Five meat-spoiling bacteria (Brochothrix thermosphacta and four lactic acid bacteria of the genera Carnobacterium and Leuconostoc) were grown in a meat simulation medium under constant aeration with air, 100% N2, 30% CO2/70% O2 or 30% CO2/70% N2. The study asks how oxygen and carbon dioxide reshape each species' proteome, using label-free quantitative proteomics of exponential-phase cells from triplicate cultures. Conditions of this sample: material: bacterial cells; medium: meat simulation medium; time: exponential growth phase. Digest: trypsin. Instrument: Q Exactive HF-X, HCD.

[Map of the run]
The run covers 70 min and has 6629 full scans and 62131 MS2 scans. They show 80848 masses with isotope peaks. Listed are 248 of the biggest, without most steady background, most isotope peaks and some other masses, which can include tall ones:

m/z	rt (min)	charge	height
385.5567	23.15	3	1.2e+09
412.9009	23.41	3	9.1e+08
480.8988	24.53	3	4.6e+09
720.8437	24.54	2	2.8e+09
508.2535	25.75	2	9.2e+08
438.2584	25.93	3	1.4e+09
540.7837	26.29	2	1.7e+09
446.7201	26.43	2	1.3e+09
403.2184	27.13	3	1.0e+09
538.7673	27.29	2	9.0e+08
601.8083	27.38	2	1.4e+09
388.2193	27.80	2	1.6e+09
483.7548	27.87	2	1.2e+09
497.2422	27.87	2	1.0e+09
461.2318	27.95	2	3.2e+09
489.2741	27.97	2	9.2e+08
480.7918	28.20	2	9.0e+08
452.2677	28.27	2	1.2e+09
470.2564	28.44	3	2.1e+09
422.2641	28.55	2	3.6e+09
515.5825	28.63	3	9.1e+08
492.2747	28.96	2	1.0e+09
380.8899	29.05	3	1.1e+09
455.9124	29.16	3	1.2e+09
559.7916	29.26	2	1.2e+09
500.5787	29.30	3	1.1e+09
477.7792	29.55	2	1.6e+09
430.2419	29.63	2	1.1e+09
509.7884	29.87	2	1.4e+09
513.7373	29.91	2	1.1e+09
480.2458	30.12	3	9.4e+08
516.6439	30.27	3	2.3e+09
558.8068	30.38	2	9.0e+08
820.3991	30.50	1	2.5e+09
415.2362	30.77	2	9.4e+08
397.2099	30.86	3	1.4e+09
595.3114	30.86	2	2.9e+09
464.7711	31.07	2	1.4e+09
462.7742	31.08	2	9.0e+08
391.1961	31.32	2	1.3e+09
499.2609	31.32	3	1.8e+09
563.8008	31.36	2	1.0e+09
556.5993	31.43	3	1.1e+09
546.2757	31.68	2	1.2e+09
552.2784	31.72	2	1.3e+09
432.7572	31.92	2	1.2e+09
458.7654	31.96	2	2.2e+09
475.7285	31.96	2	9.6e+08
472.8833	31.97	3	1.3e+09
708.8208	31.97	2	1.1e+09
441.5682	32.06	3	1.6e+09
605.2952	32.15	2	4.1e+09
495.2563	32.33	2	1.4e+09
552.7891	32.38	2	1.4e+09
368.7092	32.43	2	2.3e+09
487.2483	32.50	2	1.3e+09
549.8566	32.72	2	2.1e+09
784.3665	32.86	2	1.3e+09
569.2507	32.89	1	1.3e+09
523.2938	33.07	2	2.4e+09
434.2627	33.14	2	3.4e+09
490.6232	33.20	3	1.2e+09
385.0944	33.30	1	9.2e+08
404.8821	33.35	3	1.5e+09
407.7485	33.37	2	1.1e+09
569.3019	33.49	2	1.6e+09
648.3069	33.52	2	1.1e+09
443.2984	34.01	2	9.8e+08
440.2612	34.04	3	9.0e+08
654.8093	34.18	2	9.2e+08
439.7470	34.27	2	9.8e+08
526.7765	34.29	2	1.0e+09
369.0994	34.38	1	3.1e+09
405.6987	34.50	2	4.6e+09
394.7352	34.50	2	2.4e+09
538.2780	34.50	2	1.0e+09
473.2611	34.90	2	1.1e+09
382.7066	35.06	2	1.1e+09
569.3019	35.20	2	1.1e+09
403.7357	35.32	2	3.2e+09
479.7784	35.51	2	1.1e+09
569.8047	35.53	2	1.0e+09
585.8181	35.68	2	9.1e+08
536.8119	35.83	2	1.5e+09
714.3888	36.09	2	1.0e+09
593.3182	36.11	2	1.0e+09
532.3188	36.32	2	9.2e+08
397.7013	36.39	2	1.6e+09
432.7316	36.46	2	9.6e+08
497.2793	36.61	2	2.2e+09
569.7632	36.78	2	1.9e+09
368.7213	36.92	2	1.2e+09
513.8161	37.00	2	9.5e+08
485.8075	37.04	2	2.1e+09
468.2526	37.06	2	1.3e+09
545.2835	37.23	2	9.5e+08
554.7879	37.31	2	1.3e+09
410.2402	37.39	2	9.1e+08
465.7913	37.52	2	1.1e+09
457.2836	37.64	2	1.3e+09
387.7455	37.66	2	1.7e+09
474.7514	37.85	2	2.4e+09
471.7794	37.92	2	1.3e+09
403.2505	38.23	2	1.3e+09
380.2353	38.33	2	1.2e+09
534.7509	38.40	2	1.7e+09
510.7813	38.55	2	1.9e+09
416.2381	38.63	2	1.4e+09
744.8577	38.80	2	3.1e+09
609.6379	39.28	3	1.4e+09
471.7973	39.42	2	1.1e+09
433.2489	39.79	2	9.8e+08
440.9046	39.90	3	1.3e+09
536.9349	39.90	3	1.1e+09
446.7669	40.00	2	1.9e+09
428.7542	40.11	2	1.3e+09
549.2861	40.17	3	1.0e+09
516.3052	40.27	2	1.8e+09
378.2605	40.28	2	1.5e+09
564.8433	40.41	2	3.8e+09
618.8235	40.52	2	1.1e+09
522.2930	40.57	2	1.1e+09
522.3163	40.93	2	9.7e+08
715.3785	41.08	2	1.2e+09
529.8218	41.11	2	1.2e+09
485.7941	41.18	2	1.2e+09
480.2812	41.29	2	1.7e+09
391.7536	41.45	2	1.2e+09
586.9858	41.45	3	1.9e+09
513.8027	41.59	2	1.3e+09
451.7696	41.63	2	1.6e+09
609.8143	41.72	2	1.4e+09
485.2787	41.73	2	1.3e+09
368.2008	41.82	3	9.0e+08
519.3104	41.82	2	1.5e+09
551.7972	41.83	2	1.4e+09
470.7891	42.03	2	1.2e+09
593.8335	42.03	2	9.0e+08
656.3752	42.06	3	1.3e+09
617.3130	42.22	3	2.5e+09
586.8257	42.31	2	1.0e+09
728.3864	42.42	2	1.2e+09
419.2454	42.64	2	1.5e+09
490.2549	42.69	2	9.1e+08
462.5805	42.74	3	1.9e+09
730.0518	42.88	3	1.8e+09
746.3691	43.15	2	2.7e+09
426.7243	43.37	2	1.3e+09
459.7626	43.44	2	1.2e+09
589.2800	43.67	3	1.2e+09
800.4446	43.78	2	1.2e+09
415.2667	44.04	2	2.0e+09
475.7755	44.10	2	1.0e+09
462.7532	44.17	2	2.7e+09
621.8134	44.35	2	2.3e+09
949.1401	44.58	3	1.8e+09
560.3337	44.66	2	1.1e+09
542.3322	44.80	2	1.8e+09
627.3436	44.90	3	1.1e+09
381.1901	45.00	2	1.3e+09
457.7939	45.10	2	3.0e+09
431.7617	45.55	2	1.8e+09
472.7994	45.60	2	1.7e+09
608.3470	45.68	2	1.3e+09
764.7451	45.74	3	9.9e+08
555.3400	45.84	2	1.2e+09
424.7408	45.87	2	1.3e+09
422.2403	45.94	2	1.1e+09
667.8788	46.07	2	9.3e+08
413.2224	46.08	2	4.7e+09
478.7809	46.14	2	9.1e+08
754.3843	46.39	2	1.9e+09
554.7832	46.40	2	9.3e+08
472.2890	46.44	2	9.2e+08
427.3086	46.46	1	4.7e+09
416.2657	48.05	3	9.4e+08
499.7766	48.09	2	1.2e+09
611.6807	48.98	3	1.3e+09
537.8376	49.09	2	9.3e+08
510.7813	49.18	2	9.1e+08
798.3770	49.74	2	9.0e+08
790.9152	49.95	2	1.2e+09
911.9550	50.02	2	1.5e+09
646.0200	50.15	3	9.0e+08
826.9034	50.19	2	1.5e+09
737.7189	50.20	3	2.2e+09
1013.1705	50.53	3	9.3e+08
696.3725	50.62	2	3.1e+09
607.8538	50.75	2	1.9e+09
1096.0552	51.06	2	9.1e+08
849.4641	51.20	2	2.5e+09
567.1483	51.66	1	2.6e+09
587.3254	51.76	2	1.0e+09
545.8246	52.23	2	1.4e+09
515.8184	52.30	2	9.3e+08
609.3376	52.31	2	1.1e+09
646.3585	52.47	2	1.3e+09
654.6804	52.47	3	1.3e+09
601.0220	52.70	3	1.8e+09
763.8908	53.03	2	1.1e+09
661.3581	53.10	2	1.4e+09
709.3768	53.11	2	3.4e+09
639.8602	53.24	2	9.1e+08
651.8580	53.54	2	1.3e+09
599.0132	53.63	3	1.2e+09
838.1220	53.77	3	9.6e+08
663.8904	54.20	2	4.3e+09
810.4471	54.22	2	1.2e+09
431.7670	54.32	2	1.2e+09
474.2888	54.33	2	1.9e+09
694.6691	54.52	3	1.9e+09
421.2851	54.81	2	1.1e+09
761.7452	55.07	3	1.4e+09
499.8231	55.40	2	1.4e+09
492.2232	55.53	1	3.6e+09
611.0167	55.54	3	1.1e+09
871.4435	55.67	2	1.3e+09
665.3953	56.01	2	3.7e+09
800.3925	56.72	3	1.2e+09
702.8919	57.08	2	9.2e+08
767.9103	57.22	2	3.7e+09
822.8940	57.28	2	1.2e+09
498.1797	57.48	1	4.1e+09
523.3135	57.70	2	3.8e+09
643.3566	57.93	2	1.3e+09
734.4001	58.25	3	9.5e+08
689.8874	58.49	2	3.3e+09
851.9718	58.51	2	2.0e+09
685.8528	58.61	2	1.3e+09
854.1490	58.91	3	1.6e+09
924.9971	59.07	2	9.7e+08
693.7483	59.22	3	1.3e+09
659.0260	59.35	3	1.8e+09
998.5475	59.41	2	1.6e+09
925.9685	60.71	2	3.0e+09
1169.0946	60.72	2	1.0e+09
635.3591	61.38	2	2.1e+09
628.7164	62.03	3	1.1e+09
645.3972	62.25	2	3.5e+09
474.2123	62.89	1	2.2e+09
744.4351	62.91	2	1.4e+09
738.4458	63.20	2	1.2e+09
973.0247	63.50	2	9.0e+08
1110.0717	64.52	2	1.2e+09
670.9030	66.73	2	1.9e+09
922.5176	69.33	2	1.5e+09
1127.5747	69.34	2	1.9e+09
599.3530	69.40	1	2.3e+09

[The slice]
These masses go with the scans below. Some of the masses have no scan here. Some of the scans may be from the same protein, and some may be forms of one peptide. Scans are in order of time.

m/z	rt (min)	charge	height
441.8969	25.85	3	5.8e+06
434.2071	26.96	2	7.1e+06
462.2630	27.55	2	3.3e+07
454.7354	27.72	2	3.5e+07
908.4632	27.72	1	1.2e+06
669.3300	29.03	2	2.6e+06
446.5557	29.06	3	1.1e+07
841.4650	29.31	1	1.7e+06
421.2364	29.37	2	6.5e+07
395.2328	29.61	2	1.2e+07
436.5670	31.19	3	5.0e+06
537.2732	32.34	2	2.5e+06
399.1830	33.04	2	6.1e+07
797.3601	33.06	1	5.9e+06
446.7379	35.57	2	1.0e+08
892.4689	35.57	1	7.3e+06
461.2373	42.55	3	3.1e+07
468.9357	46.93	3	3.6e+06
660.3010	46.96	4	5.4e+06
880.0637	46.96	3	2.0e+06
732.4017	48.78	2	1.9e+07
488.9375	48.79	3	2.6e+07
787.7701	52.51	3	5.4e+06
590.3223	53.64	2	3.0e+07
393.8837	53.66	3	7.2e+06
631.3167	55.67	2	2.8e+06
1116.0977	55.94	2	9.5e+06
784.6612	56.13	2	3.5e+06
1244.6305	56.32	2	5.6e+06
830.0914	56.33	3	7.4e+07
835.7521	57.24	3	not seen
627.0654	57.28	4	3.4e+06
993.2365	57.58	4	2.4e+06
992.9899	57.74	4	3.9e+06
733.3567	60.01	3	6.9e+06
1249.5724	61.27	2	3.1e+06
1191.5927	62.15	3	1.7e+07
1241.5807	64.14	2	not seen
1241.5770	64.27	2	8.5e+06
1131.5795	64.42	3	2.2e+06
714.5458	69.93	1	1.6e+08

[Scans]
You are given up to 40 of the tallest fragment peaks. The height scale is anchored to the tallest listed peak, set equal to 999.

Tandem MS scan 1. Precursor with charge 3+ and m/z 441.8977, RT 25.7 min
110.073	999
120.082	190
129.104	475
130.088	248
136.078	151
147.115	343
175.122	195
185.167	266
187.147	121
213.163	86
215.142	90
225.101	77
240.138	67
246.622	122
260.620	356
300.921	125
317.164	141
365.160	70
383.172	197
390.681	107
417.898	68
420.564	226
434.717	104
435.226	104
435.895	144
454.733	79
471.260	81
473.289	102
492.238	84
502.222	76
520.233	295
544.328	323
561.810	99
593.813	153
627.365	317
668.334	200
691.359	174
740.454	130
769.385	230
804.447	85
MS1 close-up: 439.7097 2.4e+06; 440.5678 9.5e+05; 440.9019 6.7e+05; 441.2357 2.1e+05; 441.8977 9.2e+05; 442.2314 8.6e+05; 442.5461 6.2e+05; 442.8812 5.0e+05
Labelled peaks: H immonium 110.073 | y1 175.122 | b2 225.101 | b5^2 260.620 | b6^2 317.164 | b4-H2O 365.160 | b4 383.172 | b7^2 390.681 | parent-CH4SO^3 420.564 | parent-H2O^3 435.895 | y8^2 471.260 | y4 473.289 | a5 492.238 | b5-H2O 502.222 | b5 520.233 | y5 544.328 | y11-CH4SO^2 561.810 | y11^2 593.813 | y6-CH4SO 627.365 | y6 691.359 | y7-CH4SO 740.454 | y7 804.447
Putative peptide: HSSAHLM[Oxidation]ANALR (prob. 99%)

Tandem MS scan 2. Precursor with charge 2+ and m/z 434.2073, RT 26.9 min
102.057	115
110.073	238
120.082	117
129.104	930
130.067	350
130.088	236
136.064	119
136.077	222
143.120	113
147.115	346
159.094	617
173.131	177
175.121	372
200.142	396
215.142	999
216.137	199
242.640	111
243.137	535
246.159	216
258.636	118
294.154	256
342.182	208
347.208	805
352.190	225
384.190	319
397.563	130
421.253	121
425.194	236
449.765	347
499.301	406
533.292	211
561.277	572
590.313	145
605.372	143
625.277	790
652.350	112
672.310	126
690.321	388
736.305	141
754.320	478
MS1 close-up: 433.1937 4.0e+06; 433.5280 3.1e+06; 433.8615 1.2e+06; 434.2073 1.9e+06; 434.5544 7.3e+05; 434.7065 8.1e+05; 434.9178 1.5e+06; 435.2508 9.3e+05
Labelled peaks: E immonium 102.057 | y1-H2O 129.104 | y1-NH3 130.088 | y1 147.115 | a2 215.142 | b2 243.137 | y2 294.154 | y3 425.194 | y5-CH4SO 561.277 | y5 625.277 | y6-CH4SO 690.321 | y6-H2O 736.305 | y6 754.320
Putative peptide: IEAEMM[Oxidation]K (prob. 95%) / IEAEM[Oxidation]MK (prob. 5%)

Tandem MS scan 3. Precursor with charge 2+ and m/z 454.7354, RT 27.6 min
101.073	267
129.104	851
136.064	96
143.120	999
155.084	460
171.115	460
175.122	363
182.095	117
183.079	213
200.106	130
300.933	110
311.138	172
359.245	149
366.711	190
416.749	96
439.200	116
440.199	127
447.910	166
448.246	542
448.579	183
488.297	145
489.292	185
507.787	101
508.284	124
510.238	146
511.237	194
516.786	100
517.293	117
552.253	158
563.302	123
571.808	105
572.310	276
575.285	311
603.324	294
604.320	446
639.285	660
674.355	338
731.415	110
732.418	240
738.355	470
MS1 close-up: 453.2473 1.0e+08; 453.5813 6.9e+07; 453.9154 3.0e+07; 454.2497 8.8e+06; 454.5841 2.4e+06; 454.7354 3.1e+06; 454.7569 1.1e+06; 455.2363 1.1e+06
Labelled peaks: a2 143.120 | b2 171.115 | y1 175.122 | y5-H2O^2 311.138 | y4 552.253 | y5-CH4SO 575.285 | y5 639.285 | y6-CH4SO 674.355 | y6 738.355
Putative peptide: GIVSTM[Oxidation]ER (prob. 99%)

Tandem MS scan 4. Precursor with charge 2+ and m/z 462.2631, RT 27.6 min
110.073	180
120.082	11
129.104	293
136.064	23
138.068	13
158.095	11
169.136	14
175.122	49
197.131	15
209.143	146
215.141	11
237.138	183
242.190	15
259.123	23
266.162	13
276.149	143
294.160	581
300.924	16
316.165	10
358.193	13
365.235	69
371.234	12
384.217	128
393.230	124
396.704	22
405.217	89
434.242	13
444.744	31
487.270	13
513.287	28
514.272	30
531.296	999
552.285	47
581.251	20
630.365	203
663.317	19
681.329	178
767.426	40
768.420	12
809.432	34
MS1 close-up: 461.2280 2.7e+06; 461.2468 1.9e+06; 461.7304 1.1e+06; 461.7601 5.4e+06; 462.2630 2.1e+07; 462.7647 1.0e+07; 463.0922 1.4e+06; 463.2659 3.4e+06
Labelled peaks: H immonium 110.073 | a2 129.104 | y1-NH3 158.095 | int. VP-CO 169.136 | y1 175.122 | int. VP 197.131 | int. VH-CO 209.143 | int. VH 237.138 | a3 266.162 | b3-H2O 276.149 | b3 294.160 | y3-NH3 316.165 | a4 365.235 | y7^2 384.217 | b4 393.230 | y4 434.242 | y5-H2O 513.287 | y5-NH3 514.272 | y5 531.296 | y6 630.365 | y7 767.426
Putative peptide: GVHVPTTGR (prob. 99%)

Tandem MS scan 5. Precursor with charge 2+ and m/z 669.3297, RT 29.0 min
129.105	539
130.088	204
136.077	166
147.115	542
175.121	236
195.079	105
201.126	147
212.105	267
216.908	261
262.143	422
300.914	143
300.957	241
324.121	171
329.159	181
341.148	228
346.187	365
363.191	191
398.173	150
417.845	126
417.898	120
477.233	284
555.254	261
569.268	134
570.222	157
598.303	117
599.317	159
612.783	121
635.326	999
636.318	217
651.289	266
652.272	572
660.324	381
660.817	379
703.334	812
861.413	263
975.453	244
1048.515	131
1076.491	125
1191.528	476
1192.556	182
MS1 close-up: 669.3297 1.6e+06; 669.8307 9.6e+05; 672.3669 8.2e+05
Labelled peaks: y1-H2O 129.105 | y1-NH3 130.088 | Y immonium 136.077 | y1 147.115 | b2 201.126 | y2 262.143 | int. PEN 341.148 | y3 363.191 | y4 477.233 | y9^2 569.268 | y10^2 612.783 | b5 635.326 | parent-H2O^2 660.324 | parent-NH3^2 660.817 | y6 703.334 | b7 861.413 | b8 975.453 | a9 1048.515 | b9 1076.491 | b10 1191.528
Putative peptide: LSYRDPENTDK (prob. 99%)

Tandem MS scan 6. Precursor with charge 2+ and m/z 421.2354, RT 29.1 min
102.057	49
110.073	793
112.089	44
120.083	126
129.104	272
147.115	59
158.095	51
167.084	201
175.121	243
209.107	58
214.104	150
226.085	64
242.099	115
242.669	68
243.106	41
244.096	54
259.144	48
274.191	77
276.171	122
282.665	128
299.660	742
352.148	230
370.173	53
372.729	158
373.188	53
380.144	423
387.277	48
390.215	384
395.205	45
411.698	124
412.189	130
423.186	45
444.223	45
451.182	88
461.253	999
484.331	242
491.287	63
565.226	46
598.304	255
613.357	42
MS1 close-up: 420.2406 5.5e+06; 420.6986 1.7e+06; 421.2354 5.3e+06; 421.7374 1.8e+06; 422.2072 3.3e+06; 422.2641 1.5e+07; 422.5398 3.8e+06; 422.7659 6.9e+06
Labelled peaks: a1 102.057 | R-NH3 immonium 112.089 | y1-NH3 158.095 | y1 175.121 | b2-H2O 226.085 | y4^2 242.669 | b2 244.096 | y2 274.191 | y3 387.277 | y4 484.331
Putative peptide: ENNPIVR (prob. 90%)

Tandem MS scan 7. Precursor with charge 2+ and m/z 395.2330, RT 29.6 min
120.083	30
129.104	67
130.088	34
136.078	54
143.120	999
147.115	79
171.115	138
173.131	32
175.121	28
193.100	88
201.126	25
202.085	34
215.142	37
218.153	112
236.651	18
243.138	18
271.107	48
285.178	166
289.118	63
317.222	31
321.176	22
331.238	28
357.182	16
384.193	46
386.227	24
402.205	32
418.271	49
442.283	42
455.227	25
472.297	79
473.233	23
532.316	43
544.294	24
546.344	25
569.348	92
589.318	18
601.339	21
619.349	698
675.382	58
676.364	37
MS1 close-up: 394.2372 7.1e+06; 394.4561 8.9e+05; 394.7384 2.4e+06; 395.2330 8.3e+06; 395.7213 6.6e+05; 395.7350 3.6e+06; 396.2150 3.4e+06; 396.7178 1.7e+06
Labelled peaks: y1-H2O 129.104 | y1-NH3 130.088 | a2 143.120 | y1 147.115 | b2 171.115 | y2-NH3 201.126 | int. SN 202.085 | y2 218.153 | int. SNS-H2O 271.107 | int. SNS 289.118 | y3 331.238 | parent-H2O^2 386.227 | int. ISNS 402.205 | y4 418.271 | y5 532.316 | y6-H2O 601.339 | y6 619.349
Putative peptide: GISNSLAK (prob. 99%)

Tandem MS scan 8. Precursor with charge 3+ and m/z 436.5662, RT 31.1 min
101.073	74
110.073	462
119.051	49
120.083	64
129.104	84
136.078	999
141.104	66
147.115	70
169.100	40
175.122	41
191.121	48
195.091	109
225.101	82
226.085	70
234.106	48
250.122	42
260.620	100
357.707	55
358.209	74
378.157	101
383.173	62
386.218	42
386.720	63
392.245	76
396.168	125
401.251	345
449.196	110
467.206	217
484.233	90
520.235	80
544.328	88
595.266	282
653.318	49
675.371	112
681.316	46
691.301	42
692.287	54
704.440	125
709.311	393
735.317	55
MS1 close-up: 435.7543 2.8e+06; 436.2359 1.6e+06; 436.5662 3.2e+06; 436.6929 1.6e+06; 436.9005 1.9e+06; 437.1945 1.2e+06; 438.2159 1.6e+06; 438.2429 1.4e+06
Relative to scan 1, the neutral mass is about 15.99 Da lighter. The peaks in common include scan 1's b2, b4, b5, b5^2, y1 and y5. Shifted by that mass: scan 1's y6 to 675.371.
Labelled peaks: H immonium 110.073 | y1 175.122 | b2 225.101 | b5^2 260.620 | b4 383.173 | y7-NH3^2 386.218 | b5 520.235 | y5 544.328 | y6 675.371
Putative peptide: HSSAHLMANALR (prob. 99%)

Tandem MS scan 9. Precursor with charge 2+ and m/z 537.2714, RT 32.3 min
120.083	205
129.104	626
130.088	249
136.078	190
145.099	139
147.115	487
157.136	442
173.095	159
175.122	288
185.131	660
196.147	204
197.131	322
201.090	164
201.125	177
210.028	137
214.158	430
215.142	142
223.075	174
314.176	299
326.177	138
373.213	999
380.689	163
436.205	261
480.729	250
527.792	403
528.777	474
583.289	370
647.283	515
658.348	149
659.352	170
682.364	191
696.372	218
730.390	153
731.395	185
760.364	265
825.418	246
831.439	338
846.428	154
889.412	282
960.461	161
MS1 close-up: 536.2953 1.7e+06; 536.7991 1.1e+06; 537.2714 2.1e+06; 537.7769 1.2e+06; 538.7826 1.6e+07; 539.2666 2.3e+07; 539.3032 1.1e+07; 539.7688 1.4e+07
Labelled peaks: a2 157.136 | y1 175.122 | b2 185.131 | b3 314.176 | y6^2 380.689 | y7-H2O^2 436.205 | y8^2 480.729 | y5-CH4SO 583.289 | y5 647.283 | y6-CH4SO 696.372 | y6 760.364 | y7-CH4SO 825.418 | y7 889.412
Putative peptide: IAELGMM[Oxidation]HR (prob. 55%) / IAELGM[Oxidation]MHR (prob. 40%)

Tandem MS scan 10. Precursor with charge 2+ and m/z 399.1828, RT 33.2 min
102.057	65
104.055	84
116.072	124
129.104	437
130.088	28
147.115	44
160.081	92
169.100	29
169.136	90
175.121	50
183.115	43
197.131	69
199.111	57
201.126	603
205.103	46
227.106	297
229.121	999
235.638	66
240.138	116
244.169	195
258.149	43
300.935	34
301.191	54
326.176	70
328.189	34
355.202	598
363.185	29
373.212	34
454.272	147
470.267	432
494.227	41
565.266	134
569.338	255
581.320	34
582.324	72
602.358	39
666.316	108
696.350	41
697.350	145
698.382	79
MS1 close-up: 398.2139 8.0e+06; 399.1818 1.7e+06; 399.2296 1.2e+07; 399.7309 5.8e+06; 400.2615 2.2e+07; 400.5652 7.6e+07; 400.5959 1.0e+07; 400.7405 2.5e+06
Labelled peaks: M immonium 104.055 | y1 175.121 | a2 205.103 | y3 363.185 | y4 494.227 | y5 565.266 | y6 666.316
Putative peptide: MTAMGMR (prob. 90%)
Apparently also in the isolation window: VEVPEKP (2+), giving y1 116.072 | b2 229.121 | y2 244.169 | b3 328.189 | y3 373.212 | y4 470.267 | y5 569.338 | y6 698.382

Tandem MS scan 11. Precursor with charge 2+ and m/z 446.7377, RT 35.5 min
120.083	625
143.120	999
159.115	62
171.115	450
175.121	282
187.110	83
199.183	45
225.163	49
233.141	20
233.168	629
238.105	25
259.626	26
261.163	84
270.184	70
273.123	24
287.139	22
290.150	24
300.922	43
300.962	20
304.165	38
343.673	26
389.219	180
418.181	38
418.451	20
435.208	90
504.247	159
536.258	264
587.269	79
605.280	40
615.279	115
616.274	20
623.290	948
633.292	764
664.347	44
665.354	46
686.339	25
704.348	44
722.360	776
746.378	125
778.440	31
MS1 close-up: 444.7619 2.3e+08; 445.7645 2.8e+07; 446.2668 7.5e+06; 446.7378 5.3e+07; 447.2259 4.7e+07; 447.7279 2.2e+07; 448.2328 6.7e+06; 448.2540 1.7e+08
Relative to scan 3, this peptide measures about 16.00 Da lighter. The peaks in common include scan 3's b2 and y1. Shifted by that mass: scan 3's y4 to 536.258, y5 to 623.290, y6 to 722.360.
Labelled peaks: a2 143.120 | int. VS-CO 159.115 | b2 171.115 | y1 175.121 | int. VS 187.110 | y4-H2O^2 259.626 | b3 270.184 | y2-NH3 287.139 | y2 304.165 | y3-NH3 418.181 | y3 435.208 | y4 536.258 | y5-H2O 605.280 | y5 623.290 | y6-H2O 704.348 | y6 722.360
Putative peptide: GIVSTMER (prob. 99%)

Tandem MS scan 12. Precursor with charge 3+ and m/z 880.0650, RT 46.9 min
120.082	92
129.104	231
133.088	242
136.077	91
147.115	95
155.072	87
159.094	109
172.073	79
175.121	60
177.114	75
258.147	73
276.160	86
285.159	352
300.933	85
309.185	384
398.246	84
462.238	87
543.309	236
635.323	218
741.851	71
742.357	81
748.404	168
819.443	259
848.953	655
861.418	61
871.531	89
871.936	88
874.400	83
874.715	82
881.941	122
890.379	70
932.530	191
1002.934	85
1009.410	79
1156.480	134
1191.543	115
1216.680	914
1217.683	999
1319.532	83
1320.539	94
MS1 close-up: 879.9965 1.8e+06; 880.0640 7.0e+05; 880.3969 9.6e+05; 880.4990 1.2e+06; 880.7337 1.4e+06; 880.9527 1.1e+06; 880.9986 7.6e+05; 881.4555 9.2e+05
Compared with scan 5, the neutral mass is about 1300.53 Da heavier. The peaks in common include scan 5's b5, b7, b10 and y1.
Labelled peaks: F immonium 120.082 | y1-H2O 129.104 | Y immonium 136.077 | y1 147.115 | W immonium 159.094 | y2-H2O 258.147 | y2 276.160 | y3 462.238 | b5 635.323 | b12^2 741.851 | b12^2 iso1 742.357 | b7 861.418 | parent-NH3^3 874.400 | y8 1009.410 | y9 1156.480 | b10 1191.543 | y10 1319.532 | y10 iso1 1320.539
Putative peptide: LSYRDPENTDKYFDDDAMWEK (prob. 90%)

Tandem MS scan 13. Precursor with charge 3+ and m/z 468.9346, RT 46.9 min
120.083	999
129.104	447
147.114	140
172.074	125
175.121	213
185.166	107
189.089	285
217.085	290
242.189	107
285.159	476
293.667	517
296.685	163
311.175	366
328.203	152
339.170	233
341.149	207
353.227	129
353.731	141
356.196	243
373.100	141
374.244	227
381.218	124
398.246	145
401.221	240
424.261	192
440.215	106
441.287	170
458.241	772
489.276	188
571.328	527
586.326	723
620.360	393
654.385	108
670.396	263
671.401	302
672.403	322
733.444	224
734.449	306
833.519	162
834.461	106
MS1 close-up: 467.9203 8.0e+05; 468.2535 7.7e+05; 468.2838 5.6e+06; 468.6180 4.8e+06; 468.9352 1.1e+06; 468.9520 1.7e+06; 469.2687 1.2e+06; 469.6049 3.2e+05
Labelled peaks: F immonium 120.083 | y1-H2O 129.104 | y1 147.114 | a2 189.089 | b2 217.085 | y6^2 293.667 | int. PDGA 341.149 | y4 374.244 | y5 489.276 | y6 586.326 | b6-H2O 654.385 | b6 672.403
Putative peptide: SEIKITFPDGAVK (prob. 99%)
Apparently also in the isolation window: GVLHNVIVLGPER (3+), giving y1 175.121 | y3 401.221 | y4 458.241 | y5 571.328 | b6 620.360 | y6 670.396 | b7 733.444

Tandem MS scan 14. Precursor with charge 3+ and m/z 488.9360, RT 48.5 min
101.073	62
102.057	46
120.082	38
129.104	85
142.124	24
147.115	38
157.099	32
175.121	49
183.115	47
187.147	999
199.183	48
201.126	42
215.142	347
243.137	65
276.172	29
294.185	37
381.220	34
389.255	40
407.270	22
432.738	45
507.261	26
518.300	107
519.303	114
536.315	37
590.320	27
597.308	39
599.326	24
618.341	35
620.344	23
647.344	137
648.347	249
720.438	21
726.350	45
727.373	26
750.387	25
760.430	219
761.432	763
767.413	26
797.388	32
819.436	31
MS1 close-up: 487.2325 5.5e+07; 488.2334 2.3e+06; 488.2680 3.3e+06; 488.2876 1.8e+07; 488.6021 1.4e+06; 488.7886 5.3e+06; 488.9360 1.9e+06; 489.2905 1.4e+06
Labelled peaks: a1 102.057 | F immonium 120.082 | y1-H2O 129.104 | y1 147.115 | a2 201.126 | y2-H2O 276.172 | y2 294.185 | y3 407.270 | y4-H2O 518.300 | y4-H2O iso1 519.303 | y4 536.315 | b5-H2O 597.308 | y10^2 618.341 | y6 720.438 | b6-H2O 726.350 | b7-H2O 797.388
Putative peptide: EVTREEALELFK with an M+1 precursor (prob. 90%)

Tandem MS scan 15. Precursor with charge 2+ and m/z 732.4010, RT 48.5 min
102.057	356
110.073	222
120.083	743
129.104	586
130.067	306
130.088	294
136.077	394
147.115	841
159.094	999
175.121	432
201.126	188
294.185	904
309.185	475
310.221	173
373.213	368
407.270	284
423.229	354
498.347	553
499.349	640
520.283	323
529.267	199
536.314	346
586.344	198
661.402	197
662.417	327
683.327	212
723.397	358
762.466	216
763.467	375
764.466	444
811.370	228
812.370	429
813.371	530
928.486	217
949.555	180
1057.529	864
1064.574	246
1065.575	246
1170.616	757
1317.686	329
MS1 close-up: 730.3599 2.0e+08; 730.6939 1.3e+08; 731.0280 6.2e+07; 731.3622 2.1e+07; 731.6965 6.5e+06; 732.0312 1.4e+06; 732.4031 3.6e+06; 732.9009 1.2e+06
Labelled peaks: a1 102.057 | F immonium 120.083 | y1-H2O 129.104 | y1-NH3 130.088 | y1 147.115 | a2 201.126 | y2 294.185 | y3 407.270 | b9^2 529.267 | y4 536.314 | parent-H2O^2 723.397 | b8 928.486 | b9 1057.529 | b10 1170.616 | b11 1317.686
Putative peptide: EVTREEALELFK (prob. 90%)

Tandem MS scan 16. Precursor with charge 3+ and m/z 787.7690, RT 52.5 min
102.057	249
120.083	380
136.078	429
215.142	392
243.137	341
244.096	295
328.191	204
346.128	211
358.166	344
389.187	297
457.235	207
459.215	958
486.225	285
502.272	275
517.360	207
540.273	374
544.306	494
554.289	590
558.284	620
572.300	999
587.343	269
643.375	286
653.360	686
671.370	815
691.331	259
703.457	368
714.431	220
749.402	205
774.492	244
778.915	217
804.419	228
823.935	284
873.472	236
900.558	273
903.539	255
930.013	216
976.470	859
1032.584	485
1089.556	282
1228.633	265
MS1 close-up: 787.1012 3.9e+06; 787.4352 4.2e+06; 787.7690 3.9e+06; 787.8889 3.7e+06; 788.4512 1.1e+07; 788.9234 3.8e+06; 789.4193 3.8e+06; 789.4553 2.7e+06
Labelled peaks: E immonium 102.057 | Y immonium 136.078 | b4 502.272 | y6 703.457 | b6 714.431 | y7 774.492 | y15^2 823.935 | y8 903.539 | y17^2 930.013 | y9 1032.584
Putative peptide: IPYQLVVGDN[Deamidated]EVEEASVTIRK with an M+1 precursor (prob. 70%) / IPYQLVVGDNEVEEASVTIRK with an M+2 precursor (prob. 20%)

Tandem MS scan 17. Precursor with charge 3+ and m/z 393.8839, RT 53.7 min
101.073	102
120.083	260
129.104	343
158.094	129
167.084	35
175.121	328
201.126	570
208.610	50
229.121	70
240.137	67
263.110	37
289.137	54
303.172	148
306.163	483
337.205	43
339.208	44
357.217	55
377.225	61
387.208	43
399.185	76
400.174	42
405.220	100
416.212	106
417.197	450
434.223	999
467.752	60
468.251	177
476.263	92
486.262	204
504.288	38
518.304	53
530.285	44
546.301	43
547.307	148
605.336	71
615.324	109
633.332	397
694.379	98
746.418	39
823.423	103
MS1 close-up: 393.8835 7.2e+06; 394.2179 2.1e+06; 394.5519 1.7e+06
Labelled peaks: Q immonium 101.073 | F immonium 120.083 | y1-NH3 158.094 | y1 175.121 | a2 201.126 | b2 229.121 | y2-NH3 289.137 | y2 306.163 | b3-H2O 339.208 | b3 357.217 | int. KEF-H2O 387.208 | int. KEF 405.220 | y3-H2O 416.212 | y3-NH3 417.197 | y3 434.223 | y7-NH3^2 467.752 | b4-H2O 468.251 | y7^2 476.263 | b4 486.262 | int. LKEF 518.304 | y4-NH3 530.285 | y4 547.307 | a5 605.336 | b5-H2O 615.324 | b5 633.332 | y5 694.379 | b6 746.418 | y6 823.423
Putative peptide: DLKEFLQMR (prob. 99%)

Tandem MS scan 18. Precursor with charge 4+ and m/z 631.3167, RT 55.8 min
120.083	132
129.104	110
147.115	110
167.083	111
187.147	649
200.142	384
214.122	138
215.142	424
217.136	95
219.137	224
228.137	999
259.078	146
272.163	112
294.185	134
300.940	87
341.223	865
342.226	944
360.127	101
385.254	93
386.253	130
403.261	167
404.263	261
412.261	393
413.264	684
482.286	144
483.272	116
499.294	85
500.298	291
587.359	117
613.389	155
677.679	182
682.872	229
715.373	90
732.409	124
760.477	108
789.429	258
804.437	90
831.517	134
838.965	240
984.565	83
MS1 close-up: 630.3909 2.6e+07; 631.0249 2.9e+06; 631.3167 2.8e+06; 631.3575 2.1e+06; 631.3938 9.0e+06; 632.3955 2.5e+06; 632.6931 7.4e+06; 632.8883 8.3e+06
Labelled peaks: F immonium 120.083 | y1-H2O 129.104 | y1 147.115 | b2-H2O 259.078 | y2 294.185 | b3-H2O 360.127 | y17^3 677.679 | y18^3 715.373 | y13^2 804.437
Putative peptide: EM[Oxidation]TLNDGHTFVRPDQILDEFK with an M+1 precursor (prob. 85%) / something unlisted (prob. 15%)

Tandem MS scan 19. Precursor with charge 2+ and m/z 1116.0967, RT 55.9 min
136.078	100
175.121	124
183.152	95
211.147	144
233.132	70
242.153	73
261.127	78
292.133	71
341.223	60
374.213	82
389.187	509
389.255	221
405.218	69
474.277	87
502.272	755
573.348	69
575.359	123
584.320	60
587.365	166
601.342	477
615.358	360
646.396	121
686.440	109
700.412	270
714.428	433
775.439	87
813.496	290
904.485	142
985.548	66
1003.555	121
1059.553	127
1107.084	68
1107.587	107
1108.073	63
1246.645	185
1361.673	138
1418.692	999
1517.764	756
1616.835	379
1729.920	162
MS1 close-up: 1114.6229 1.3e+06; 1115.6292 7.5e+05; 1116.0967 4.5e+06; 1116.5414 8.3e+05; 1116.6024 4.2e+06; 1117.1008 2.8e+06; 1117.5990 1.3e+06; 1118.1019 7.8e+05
Labelled peaks: Y immonium 136.078 | y1 175.121 | a2 183.152 | b2 211.147 | int. PY-CO 233.132 | int. QL 242.153 | int. PY 261.127 | int. YQ 292.133 | int. QLV 341.223 | b3 374.213 | int. PYQ 389.187 | y3 389.255 | int. YQL 405.218 | a4 474.277 | b4 502.272 | y5 575.359 | a5 587.365 | int. PYQLV 601.342 | b5 615.358 | y6 646.396 | int. PYQLVV 700.412 | b6 714.428 | y7 775.439 | b7 813.496 | y8 904.485 | b9 985.548 | y9 1003.555 | y19^2 1059.553 | parent-H2O^2 1107.084 | parent-NH3^2 1107.587 | y11 1246.645 | y12 1361.673 | y13 1418.692 | y14 1517.764 | y15 1616.835 | y16 1729.920
Putative peptide: IPYQLVVGDNEVEEASVTIR (prob. 99%)

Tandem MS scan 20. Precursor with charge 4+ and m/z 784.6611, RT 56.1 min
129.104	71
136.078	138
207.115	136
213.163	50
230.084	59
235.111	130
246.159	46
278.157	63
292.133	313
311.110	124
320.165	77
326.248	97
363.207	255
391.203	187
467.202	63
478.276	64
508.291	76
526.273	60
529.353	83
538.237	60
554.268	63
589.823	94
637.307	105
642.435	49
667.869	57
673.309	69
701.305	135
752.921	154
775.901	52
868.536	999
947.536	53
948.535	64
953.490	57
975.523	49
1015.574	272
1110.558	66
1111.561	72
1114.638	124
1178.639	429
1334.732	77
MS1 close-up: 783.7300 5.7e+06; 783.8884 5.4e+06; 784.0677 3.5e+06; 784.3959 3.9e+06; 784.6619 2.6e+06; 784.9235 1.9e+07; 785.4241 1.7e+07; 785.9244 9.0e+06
Labelled peaks: no assignments
Putative peptide: not identified

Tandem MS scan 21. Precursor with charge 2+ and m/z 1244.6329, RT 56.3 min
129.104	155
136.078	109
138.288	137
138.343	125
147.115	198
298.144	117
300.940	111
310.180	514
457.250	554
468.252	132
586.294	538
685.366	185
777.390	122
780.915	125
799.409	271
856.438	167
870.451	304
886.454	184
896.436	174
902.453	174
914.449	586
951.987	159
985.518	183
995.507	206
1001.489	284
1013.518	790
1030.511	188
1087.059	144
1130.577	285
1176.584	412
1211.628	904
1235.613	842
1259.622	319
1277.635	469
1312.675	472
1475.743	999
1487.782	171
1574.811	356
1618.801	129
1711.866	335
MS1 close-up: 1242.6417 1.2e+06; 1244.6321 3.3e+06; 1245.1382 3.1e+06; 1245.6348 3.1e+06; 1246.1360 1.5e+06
Labelled peaks: y1-H2O 129.104 | Y immonium 136.078 | y1 147.115 | b3-H2O 298.144 | y2 310.180 | y3 457.250 | b5-H2O 468.252 | y4 586.294 | y5 685.366 | b7 777.390 | y6 799.409 | y14^2 856.438 | y7 870.451 | a8 886.454 | b8-H2O 896.436 | b16^2 902.453 | b8 914.449 | b17^2 951.987 | a9 985.518 | b9-H2O 995.507 | y8 1001.489 | b9 1013.518 | y17^2 1030.511 | y18^2 1087.059 | y19^2 1130.577 | b10 1176.584 | y10 1211.628 | b11-H2O 1259.622 | b11 1277.635 | y11 1312.675 | y12 1475.743 | b13 1487.782 | y13 1574.811 | b14 1618.801 | y14 1711.866
Putative peptide: EVSLGYQHVYTPIMANVEFYK (prob. 99%)

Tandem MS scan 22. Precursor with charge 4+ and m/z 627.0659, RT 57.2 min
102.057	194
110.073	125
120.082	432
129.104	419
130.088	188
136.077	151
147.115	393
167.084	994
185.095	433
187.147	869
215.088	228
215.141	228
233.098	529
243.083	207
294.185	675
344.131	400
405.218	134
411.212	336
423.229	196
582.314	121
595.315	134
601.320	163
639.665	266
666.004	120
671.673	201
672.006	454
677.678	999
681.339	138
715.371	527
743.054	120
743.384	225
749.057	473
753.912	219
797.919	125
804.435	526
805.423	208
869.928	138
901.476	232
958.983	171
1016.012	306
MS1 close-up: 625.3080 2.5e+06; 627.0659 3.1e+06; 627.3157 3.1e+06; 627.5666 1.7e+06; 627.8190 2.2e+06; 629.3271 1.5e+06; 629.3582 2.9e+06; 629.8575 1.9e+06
Labelled peaks: a1 102.057 | H immonium 110.073 | F immonium 120.082 | y1-H2O 129.104 | y1-NH3 130.088 | y1 147.115 | int. TL-CO 187.147 | int. TL 215.141 | a2 233.098 | b2-H2O 243.083 | y2 294.185 | b3-H2O 344.131 | y3-H2O 405.218 | y3 423.229 | y14^3 582.314 | y15^3 601.320 | y16^3 639.665 | y17^3 677.678 | y18^3 715.371 | y19^3 749.057 | y12^2 753.912 | y13^2 804.435 | y15^2 901.476 | y16^2 958.983 | y17^2 1016.012
Putative peptide: EMTLNDGHTFVRPDQILDEFK (prob. 99%)

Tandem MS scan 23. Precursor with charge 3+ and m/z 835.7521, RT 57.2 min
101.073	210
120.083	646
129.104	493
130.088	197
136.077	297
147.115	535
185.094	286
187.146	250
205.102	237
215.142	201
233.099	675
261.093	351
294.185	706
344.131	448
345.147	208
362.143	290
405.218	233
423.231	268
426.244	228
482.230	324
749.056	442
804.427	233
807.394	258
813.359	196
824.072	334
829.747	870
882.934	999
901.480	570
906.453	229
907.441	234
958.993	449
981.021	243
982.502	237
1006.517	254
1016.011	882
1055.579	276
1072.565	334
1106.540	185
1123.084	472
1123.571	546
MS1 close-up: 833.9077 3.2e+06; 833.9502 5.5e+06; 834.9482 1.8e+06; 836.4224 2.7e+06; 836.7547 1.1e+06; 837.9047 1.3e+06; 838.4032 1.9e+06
The same neutral mass as scan 22, in a different charge state and at about the same time. Recurring here: that scan's y1, y2, y3, y15^2, y16^2, y17^2 and y19^3.
Labelled peaks: Q immonium 101.073 | F immonium 120.083 | y1-H2O 129.104 | y1-NH3 130.088 | y1 147.115 | int. TL-CO 187.146 | int. TL 215.142 | a2 233.099 | b2 261.093 | y2 294.185 | b3-H2O 344.131 | b3 362.143 | y3-H2O 405.218 | y3 423.231 | y19^3 749.056 | parent-H2O^3 829.747 | y15^2 901.480 | y16^2 958.993 | y17^2 1016.011 | y18^2 1072.565 | b19^2 1106.540 | y19^2 1123.084
Putative peptide: EMTLNDGHTFVRPDQILDEFK (prob. 90%)

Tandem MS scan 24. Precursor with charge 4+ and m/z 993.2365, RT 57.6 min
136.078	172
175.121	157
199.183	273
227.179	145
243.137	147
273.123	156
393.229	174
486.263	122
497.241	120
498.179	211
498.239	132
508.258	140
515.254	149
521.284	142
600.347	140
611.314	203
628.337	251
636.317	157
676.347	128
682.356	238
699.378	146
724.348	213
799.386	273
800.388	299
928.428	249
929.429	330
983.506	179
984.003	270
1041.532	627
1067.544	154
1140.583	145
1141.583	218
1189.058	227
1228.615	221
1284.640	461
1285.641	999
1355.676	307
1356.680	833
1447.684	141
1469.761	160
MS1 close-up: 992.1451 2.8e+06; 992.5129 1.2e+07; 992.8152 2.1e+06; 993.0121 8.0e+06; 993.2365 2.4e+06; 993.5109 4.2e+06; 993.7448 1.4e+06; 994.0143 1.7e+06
Labelled peaks: no assignments
Putative peptide: unknown

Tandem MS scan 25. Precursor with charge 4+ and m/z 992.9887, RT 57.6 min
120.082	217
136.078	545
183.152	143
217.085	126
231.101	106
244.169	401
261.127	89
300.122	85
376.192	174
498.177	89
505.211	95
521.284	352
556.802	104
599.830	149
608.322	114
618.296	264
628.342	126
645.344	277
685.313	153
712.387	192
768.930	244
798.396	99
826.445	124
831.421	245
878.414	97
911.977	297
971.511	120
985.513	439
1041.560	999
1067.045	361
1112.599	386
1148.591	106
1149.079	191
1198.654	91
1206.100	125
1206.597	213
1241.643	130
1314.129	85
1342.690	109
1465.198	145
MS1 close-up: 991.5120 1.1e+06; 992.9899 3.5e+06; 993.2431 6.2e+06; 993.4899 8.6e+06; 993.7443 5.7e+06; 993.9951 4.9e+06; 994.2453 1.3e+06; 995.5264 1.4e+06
Labelled peaks: F immonium 120.082 | Y immonium 136.078 | int. DT 217.085 | int. TE 231.101 | y2 244.169 | int. YP 261.127 | y9^2 521.284 | y10^2 556.802 | b10^2 599.830 | b17^3 608.322 | b11^2 628.342 | b5 645.344 | int. PITEED 685.313 | b13^2 712.387 | b14^2 768.930 | b15^2 826.445 | y7 831.421 | b17^2 911.977 | b18^2 985.513 | y9 1041.560 | b19^2 1067.045 | y10 1112.599 | b10 1198.654 | b21^2 1206.100 | b21^2 iso1 1206.597 | y11 1241.643 | b23^2 1314.129 | y12 1342.690
Putative peptide: RLYPDIHFGVGPAIDNGFYYDTDTEAPITEEDLPK (prob. 90%)

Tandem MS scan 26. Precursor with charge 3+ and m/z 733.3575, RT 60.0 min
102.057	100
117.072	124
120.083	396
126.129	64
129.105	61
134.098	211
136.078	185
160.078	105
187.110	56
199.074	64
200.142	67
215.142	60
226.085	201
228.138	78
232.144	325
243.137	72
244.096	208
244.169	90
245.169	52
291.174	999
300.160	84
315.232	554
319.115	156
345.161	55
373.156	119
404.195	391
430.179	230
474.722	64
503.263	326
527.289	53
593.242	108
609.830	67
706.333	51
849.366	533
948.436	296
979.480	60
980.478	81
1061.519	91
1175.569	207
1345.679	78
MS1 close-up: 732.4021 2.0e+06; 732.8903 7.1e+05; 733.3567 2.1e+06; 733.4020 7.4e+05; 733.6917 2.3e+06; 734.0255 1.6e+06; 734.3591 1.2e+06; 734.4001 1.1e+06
Labelled peaks: y8^2 474.722 | y8 948.436 | y9 1061.519 | y11 1345.679
Putative peptide: GDSSNKMMQRIYGTAFFDK with an M+2 precursor (prob. 60%) / something unlisted (prob. 40%)

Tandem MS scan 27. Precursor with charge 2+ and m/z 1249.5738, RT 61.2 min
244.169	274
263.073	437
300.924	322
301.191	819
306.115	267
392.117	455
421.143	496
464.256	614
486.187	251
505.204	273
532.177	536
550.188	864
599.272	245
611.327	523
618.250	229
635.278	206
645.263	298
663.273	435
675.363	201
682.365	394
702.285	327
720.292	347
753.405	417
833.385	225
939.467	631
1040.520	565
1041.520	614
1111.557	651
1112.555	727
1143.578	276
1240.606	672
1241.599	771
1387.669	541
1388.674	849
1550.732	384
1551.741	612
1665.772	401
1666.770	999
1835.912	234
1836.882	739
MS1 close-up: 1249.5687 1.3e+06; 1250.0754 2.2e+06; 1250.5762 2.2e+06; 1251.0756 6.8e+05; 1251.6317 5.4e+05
Labelled peaks: y2 244.169 | int. M[Oxidation]D 263.073 | y3 301.191 | b3 306.115 | int. M[Oxidation]DE 392.117 | b4 421.143 | y4 464.256 | b5-CH4SO 486.187 | int. M[Oxidation]DEL 505.204 | b5-H2O 532.177 | b5 550.188 | b6-CH4SO 599.272 | y5 611.327 | a6 635.278 | b6-H2O 645.263 | b6 663.273 | y6 682.365 | b7-H2O 702.285 | b7 720.292 | y7 753.405 | b8 833.385 | y9 939.467 | y10 1040.520 | y10 iso1 1041.520 | y11 1111.557 | y11 iso1 1112.555 | y12 1240.606 | y12 iso1 1241.599 | y13 1387.669 | y13 iso1 1388.674 | y14 1550.732 | y14 iso1 1551.741 | y15 1665.772
Putative peptide: SAM[Oxidation]DELGLDYFEATGEAAFYGPK (prob. 99%)

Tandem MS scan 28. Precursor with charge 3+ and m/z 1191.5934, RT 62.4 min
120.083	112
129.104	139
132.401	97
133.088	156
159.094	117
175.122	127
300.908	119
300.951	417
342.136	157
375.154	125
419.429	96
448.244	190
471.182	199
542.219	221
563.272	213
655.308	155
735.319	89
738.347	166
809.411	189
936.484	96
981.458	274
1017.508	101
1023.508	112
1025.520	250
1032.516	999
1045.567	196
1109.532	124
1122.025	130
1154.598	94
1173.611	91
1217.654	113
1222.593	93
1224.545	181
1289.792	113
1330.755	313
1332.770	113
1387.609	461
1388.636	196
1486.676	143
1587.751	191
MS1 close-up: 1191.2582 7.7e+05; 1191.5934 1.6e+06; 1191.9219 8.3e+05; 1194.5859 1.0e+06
Labelled peaks: F immonium 120.083 | y1 175.122 | int. PED 342.136 | y3 448.244 | int. PEDEA 542.219 | y4 563.272 | y12-NH3^2 735.319 | y6 809.411 | b17^2 936.484 | y8 981.458 | b9 1045.567 | y9 1109.532 | b11 1217.654 | y10 1224.545 | b12 1330.755 | y11 1387.609 | y12 1486.676 | y13 1587.751
Putative peptide: SDPYKVELITALPEDEAITVYDQGDFVDLC[Carbamidomethyl]R with an M+1 precursor (prob. 90%)

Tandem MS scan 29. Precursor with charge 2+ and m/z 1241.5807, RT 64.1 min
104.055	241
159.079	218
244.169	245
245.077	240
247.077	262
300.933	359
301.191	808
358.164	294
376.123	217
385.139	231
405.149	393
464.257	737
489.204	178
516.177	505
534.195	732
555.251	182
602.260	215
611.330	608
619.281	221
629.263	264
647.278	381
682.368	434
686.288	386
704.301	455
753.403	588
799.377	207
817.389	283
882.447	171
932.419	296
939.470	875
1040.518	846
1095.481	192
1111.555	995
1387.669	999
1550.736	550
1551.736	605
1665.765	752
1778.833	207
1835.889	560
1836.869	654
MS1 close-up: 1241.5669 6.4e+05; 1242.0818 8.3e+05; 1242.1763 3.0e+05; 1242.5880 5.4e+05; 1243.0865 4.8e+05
Compared with scan 27, this peptide measures about 15.99 Da lighter. Recurring here: scan 27's y6, y7, y9, y10, y11, y13, y14 and y15. Moved by the same mass: that scan's b4 to 405.149, b5 to 534.195, b6 to 647.278, b7 to 704.301, b8 to 817.389.
Labelled peaks: M immonium 104.055 | b2 159.079 | y2 244.169 | int. MD 247.077 | y3 301.191 | int. DEL 358.164 | int. MDE 376.123 | b4 405.149 | y4 464.257 | int. MDEL 489.204 | b5-H2O 516.177 | b5 534.195 | y5 611.330 | a6 619.281 | b6-H2O 629.263 | b6 647.278 | y6 682.368 | b7-H2O 686.288 | b7 704.301 | y7 753.403 | b8-H2O 799.377 | b8 817.389 | y8 882.447 | b9 932.419 | y9 939.470 | y10 1040.518 | b10 1095.481 | y11 1111.555 | y13 1387.669 | y14 1550.736 | y14 iso1 1551.736 | y15 1665.765 | y17 1835.889
Putative peptide: SAMDELGLDYFEATGEAAFYGPK (prob. 99%)

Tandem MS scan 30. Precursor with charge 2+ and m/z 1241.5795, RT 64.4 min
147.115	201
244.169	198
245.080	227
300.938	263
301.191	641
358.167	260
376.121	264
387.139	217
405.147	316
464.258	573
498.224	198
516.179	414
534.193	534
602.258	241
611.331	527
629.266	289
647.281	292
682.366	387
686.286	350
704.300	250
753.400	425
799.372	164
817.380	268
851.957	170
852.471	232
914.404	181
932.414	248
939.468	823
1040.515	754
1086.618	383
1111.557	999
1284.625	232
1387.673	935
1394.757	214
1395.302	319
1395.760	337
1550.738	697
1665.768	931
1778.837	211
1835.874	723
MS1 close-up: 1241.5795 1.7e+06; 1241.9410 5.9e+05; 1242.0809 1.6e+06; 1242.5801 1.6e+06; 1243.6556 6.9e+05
Same precursor as scan 29 and at about the same time. The peaks in common include scan 29's y7, y9, y10, y11, y13, y14, y15 and y17.
Labelled peaks: y1 147.115 | y2 244.169 | int. DE 245.080 | y3 301.191 | int. DEL 358.167 | int. MDE 376.121 | b4-H2O 387.139 | b4 405.147 | y4 464.258 | b5-H2O 516.179 | b5 534.193 | y5 611.331 | b6-H2O 629.266 | b6 647.281 | y6 682.366 | b7-H2O 686.286 | b7 704.300 | y7 753.400 | b8-H2O 799.372 | b8 817.380 | b9-H2O 914.404 | b9 932.414 | y9 939.468 | y10 1040.515 | y11 1111.557 | y13 1387.673 | y14 1550.738 | y15 1665.768 | y16 1778.837 | y17 1835.874
Putative peptide: SAMDELGLDYFEATGEAAFYGPK (prob. 99%)

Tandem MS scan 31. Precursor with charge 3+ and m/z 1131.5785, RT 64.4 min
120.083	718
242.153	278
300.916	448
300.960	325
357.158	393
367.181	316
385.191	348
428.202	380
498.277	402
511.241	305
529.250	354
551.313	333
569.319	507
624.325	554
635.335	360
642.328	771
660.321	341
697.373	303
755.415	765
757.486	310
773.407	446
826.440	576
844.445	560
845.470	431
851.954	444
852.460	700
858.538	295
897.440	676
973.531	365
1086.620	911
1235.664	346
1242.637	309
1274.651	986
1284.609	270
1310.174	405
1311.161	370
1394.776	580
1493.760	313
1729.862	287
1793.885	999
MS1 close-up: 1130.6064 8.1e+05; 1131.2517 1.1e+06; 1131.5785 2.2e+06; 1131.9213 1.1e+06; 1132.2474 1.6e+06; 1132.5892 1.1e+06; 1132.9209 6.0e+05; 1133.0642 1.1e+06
Labelled peaks: F immonium 120.083 | int. PTW-H2O 367.181 | int. PTW 385.191 | int. APMQ 428.202 | int. PTWL 498.277 | int. PMQAT 529.250 | int. PTWLA 569.319 | b6 660.321 | b7 773.407 | b8-H2O 826.440 | b8 844.445 | y15^2 897.440 | y22^2 1274.651 | y23^2 1310.174 | y15 1793.885
Putative peptide: GAFPTWLAPMQATIIPVNM[Oxidation]DLHADYAYQLK with an M+1 precursor (prob. 60%) / something unlisted (prob. 40%)

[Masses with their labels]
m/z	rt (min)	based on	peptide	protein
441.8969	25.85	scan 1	HSSAHLM[Oxidation]ANALR	thrS
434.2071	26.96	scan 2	IEAEMM[Oxidation]K (site uncertain)	thrS
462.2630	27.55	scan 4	GVHVPTTGR	thrS
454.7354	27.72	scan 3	GIVSTM[Oxidation]ER	thrS
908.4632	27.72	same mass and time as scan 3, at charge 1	GIVSTM[Oxidation]ER	thrS
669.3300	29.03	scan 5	LSYRDPENTDK	thrS
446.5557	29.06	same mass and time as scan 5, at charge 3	LSYRDPENTDK	thrS
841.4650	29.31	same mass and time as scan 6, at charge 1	ENNPIVR	thrS
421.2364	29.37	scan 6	ENNPIVR	thrS
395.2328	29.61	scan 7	GISNSLAK	thrS
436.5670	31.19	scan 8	HSSAHLMANALR	thrS
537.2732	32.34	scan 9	IAELGMM[Oxidation]HR (site uncertain)	thrS
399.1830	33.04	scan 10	MTAMGMR	thrS
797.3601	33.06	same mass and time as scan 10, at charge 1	MTAMGMR	thrS
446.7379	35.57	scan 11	GIVSTMER	thrS
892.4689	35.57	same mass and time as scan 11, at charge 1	GIVSTMER	thrS
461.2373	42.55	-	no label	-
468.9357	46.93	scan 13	SEIKITFPDGAVK	thrS
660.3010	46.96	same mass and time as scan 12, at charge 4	LSYRDPENTDKYFDDDAMWEK	thrS
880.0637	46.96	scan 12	LSYRDPENTDKYFDDDAMWEK	thrS
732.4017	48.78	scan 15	EVTREEALELFK	thrS
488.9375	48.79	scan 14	EVTREEALELFK with an M+1 precursor	thrS
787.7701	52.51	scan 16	IPYQLVVGDN[Deamidated]EVEEASVTIRK with an M+1 precursor (uncertain)	thrS
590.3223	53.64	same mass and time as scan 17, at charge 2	DLKEFLQMR	thrS
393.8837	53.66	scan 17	DLKEFLQMR	thrS
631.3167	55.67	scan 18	EM[Oxidation]TLNDGHTFVRPDQILDEFK with an M+1 precursor	thrS
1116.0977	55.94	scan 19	IPYQLVVGDNEVEEASVTIR	thrS
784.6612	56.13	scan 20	no label	-
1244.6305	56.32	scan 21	EVSLGYQHVYTPIMANVEFYK	thrS
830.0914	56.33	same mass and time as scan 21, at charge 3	EVSLGYQHVYTPIMANVEFYK	thrS
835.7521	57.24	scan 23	EMTLNDGHTFVRPDQILDEFK	thrS
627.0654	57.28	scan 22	EMTLNDGHTFVRPDQILDEFK	thrS
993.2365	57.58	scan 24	no label	-
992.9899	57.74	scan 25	RLYPDIHFGVGPAIDNGFYYDTDTEAPITEEDLPK	thrS
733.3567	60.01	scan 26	GDSSNKMMQRIYGTAFFDK with an M+2 precursor (uncertain)	a variant or close relative of thrS, if the peptide is right
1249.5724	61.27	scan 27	SAM[Oxidation]DELGLDYFEATGEAAFYGPK	thrS
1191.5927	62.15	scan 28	SDPYKVELITALPEDEAITVYDQGDFVDLC[Carbamidomethyl]R with an M+1 precursor	thrS
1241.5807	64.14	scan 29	SAMDELGLDYFEATGEAAFYGPK	thrS
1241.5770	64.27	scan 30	SAMDELGLDYFEATGEAAFYGPK	thrS
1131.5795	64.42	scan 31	GAFPTWLAPMQATIIPVNM[Oxidation]DLHADYAYQLK with an M+1 precursor (uncertain)	thrS, if the peptide is right
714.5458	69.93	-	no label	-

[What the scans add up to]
- Scans 1, 2, 3, 4, 5, 6, 7, 8, 9, 10, 11, 12, 13, 14, 15, 16, 17, 18, 19, 21, 22, 23, 25, 27, 28, 29 and 30: 20 peptides of Threonine--tRNA ligase (thrS, A0AAW9KAG6). These scans cover residues 2-14, 28-35, 75-128, 132-138, 140-191, 227-235, 285-305, 357-365, 380-400, 422-442, 449-471, 520-527, 570-576 and 598-618 of its 645 residues. Scans 26 and 31 may belong here too.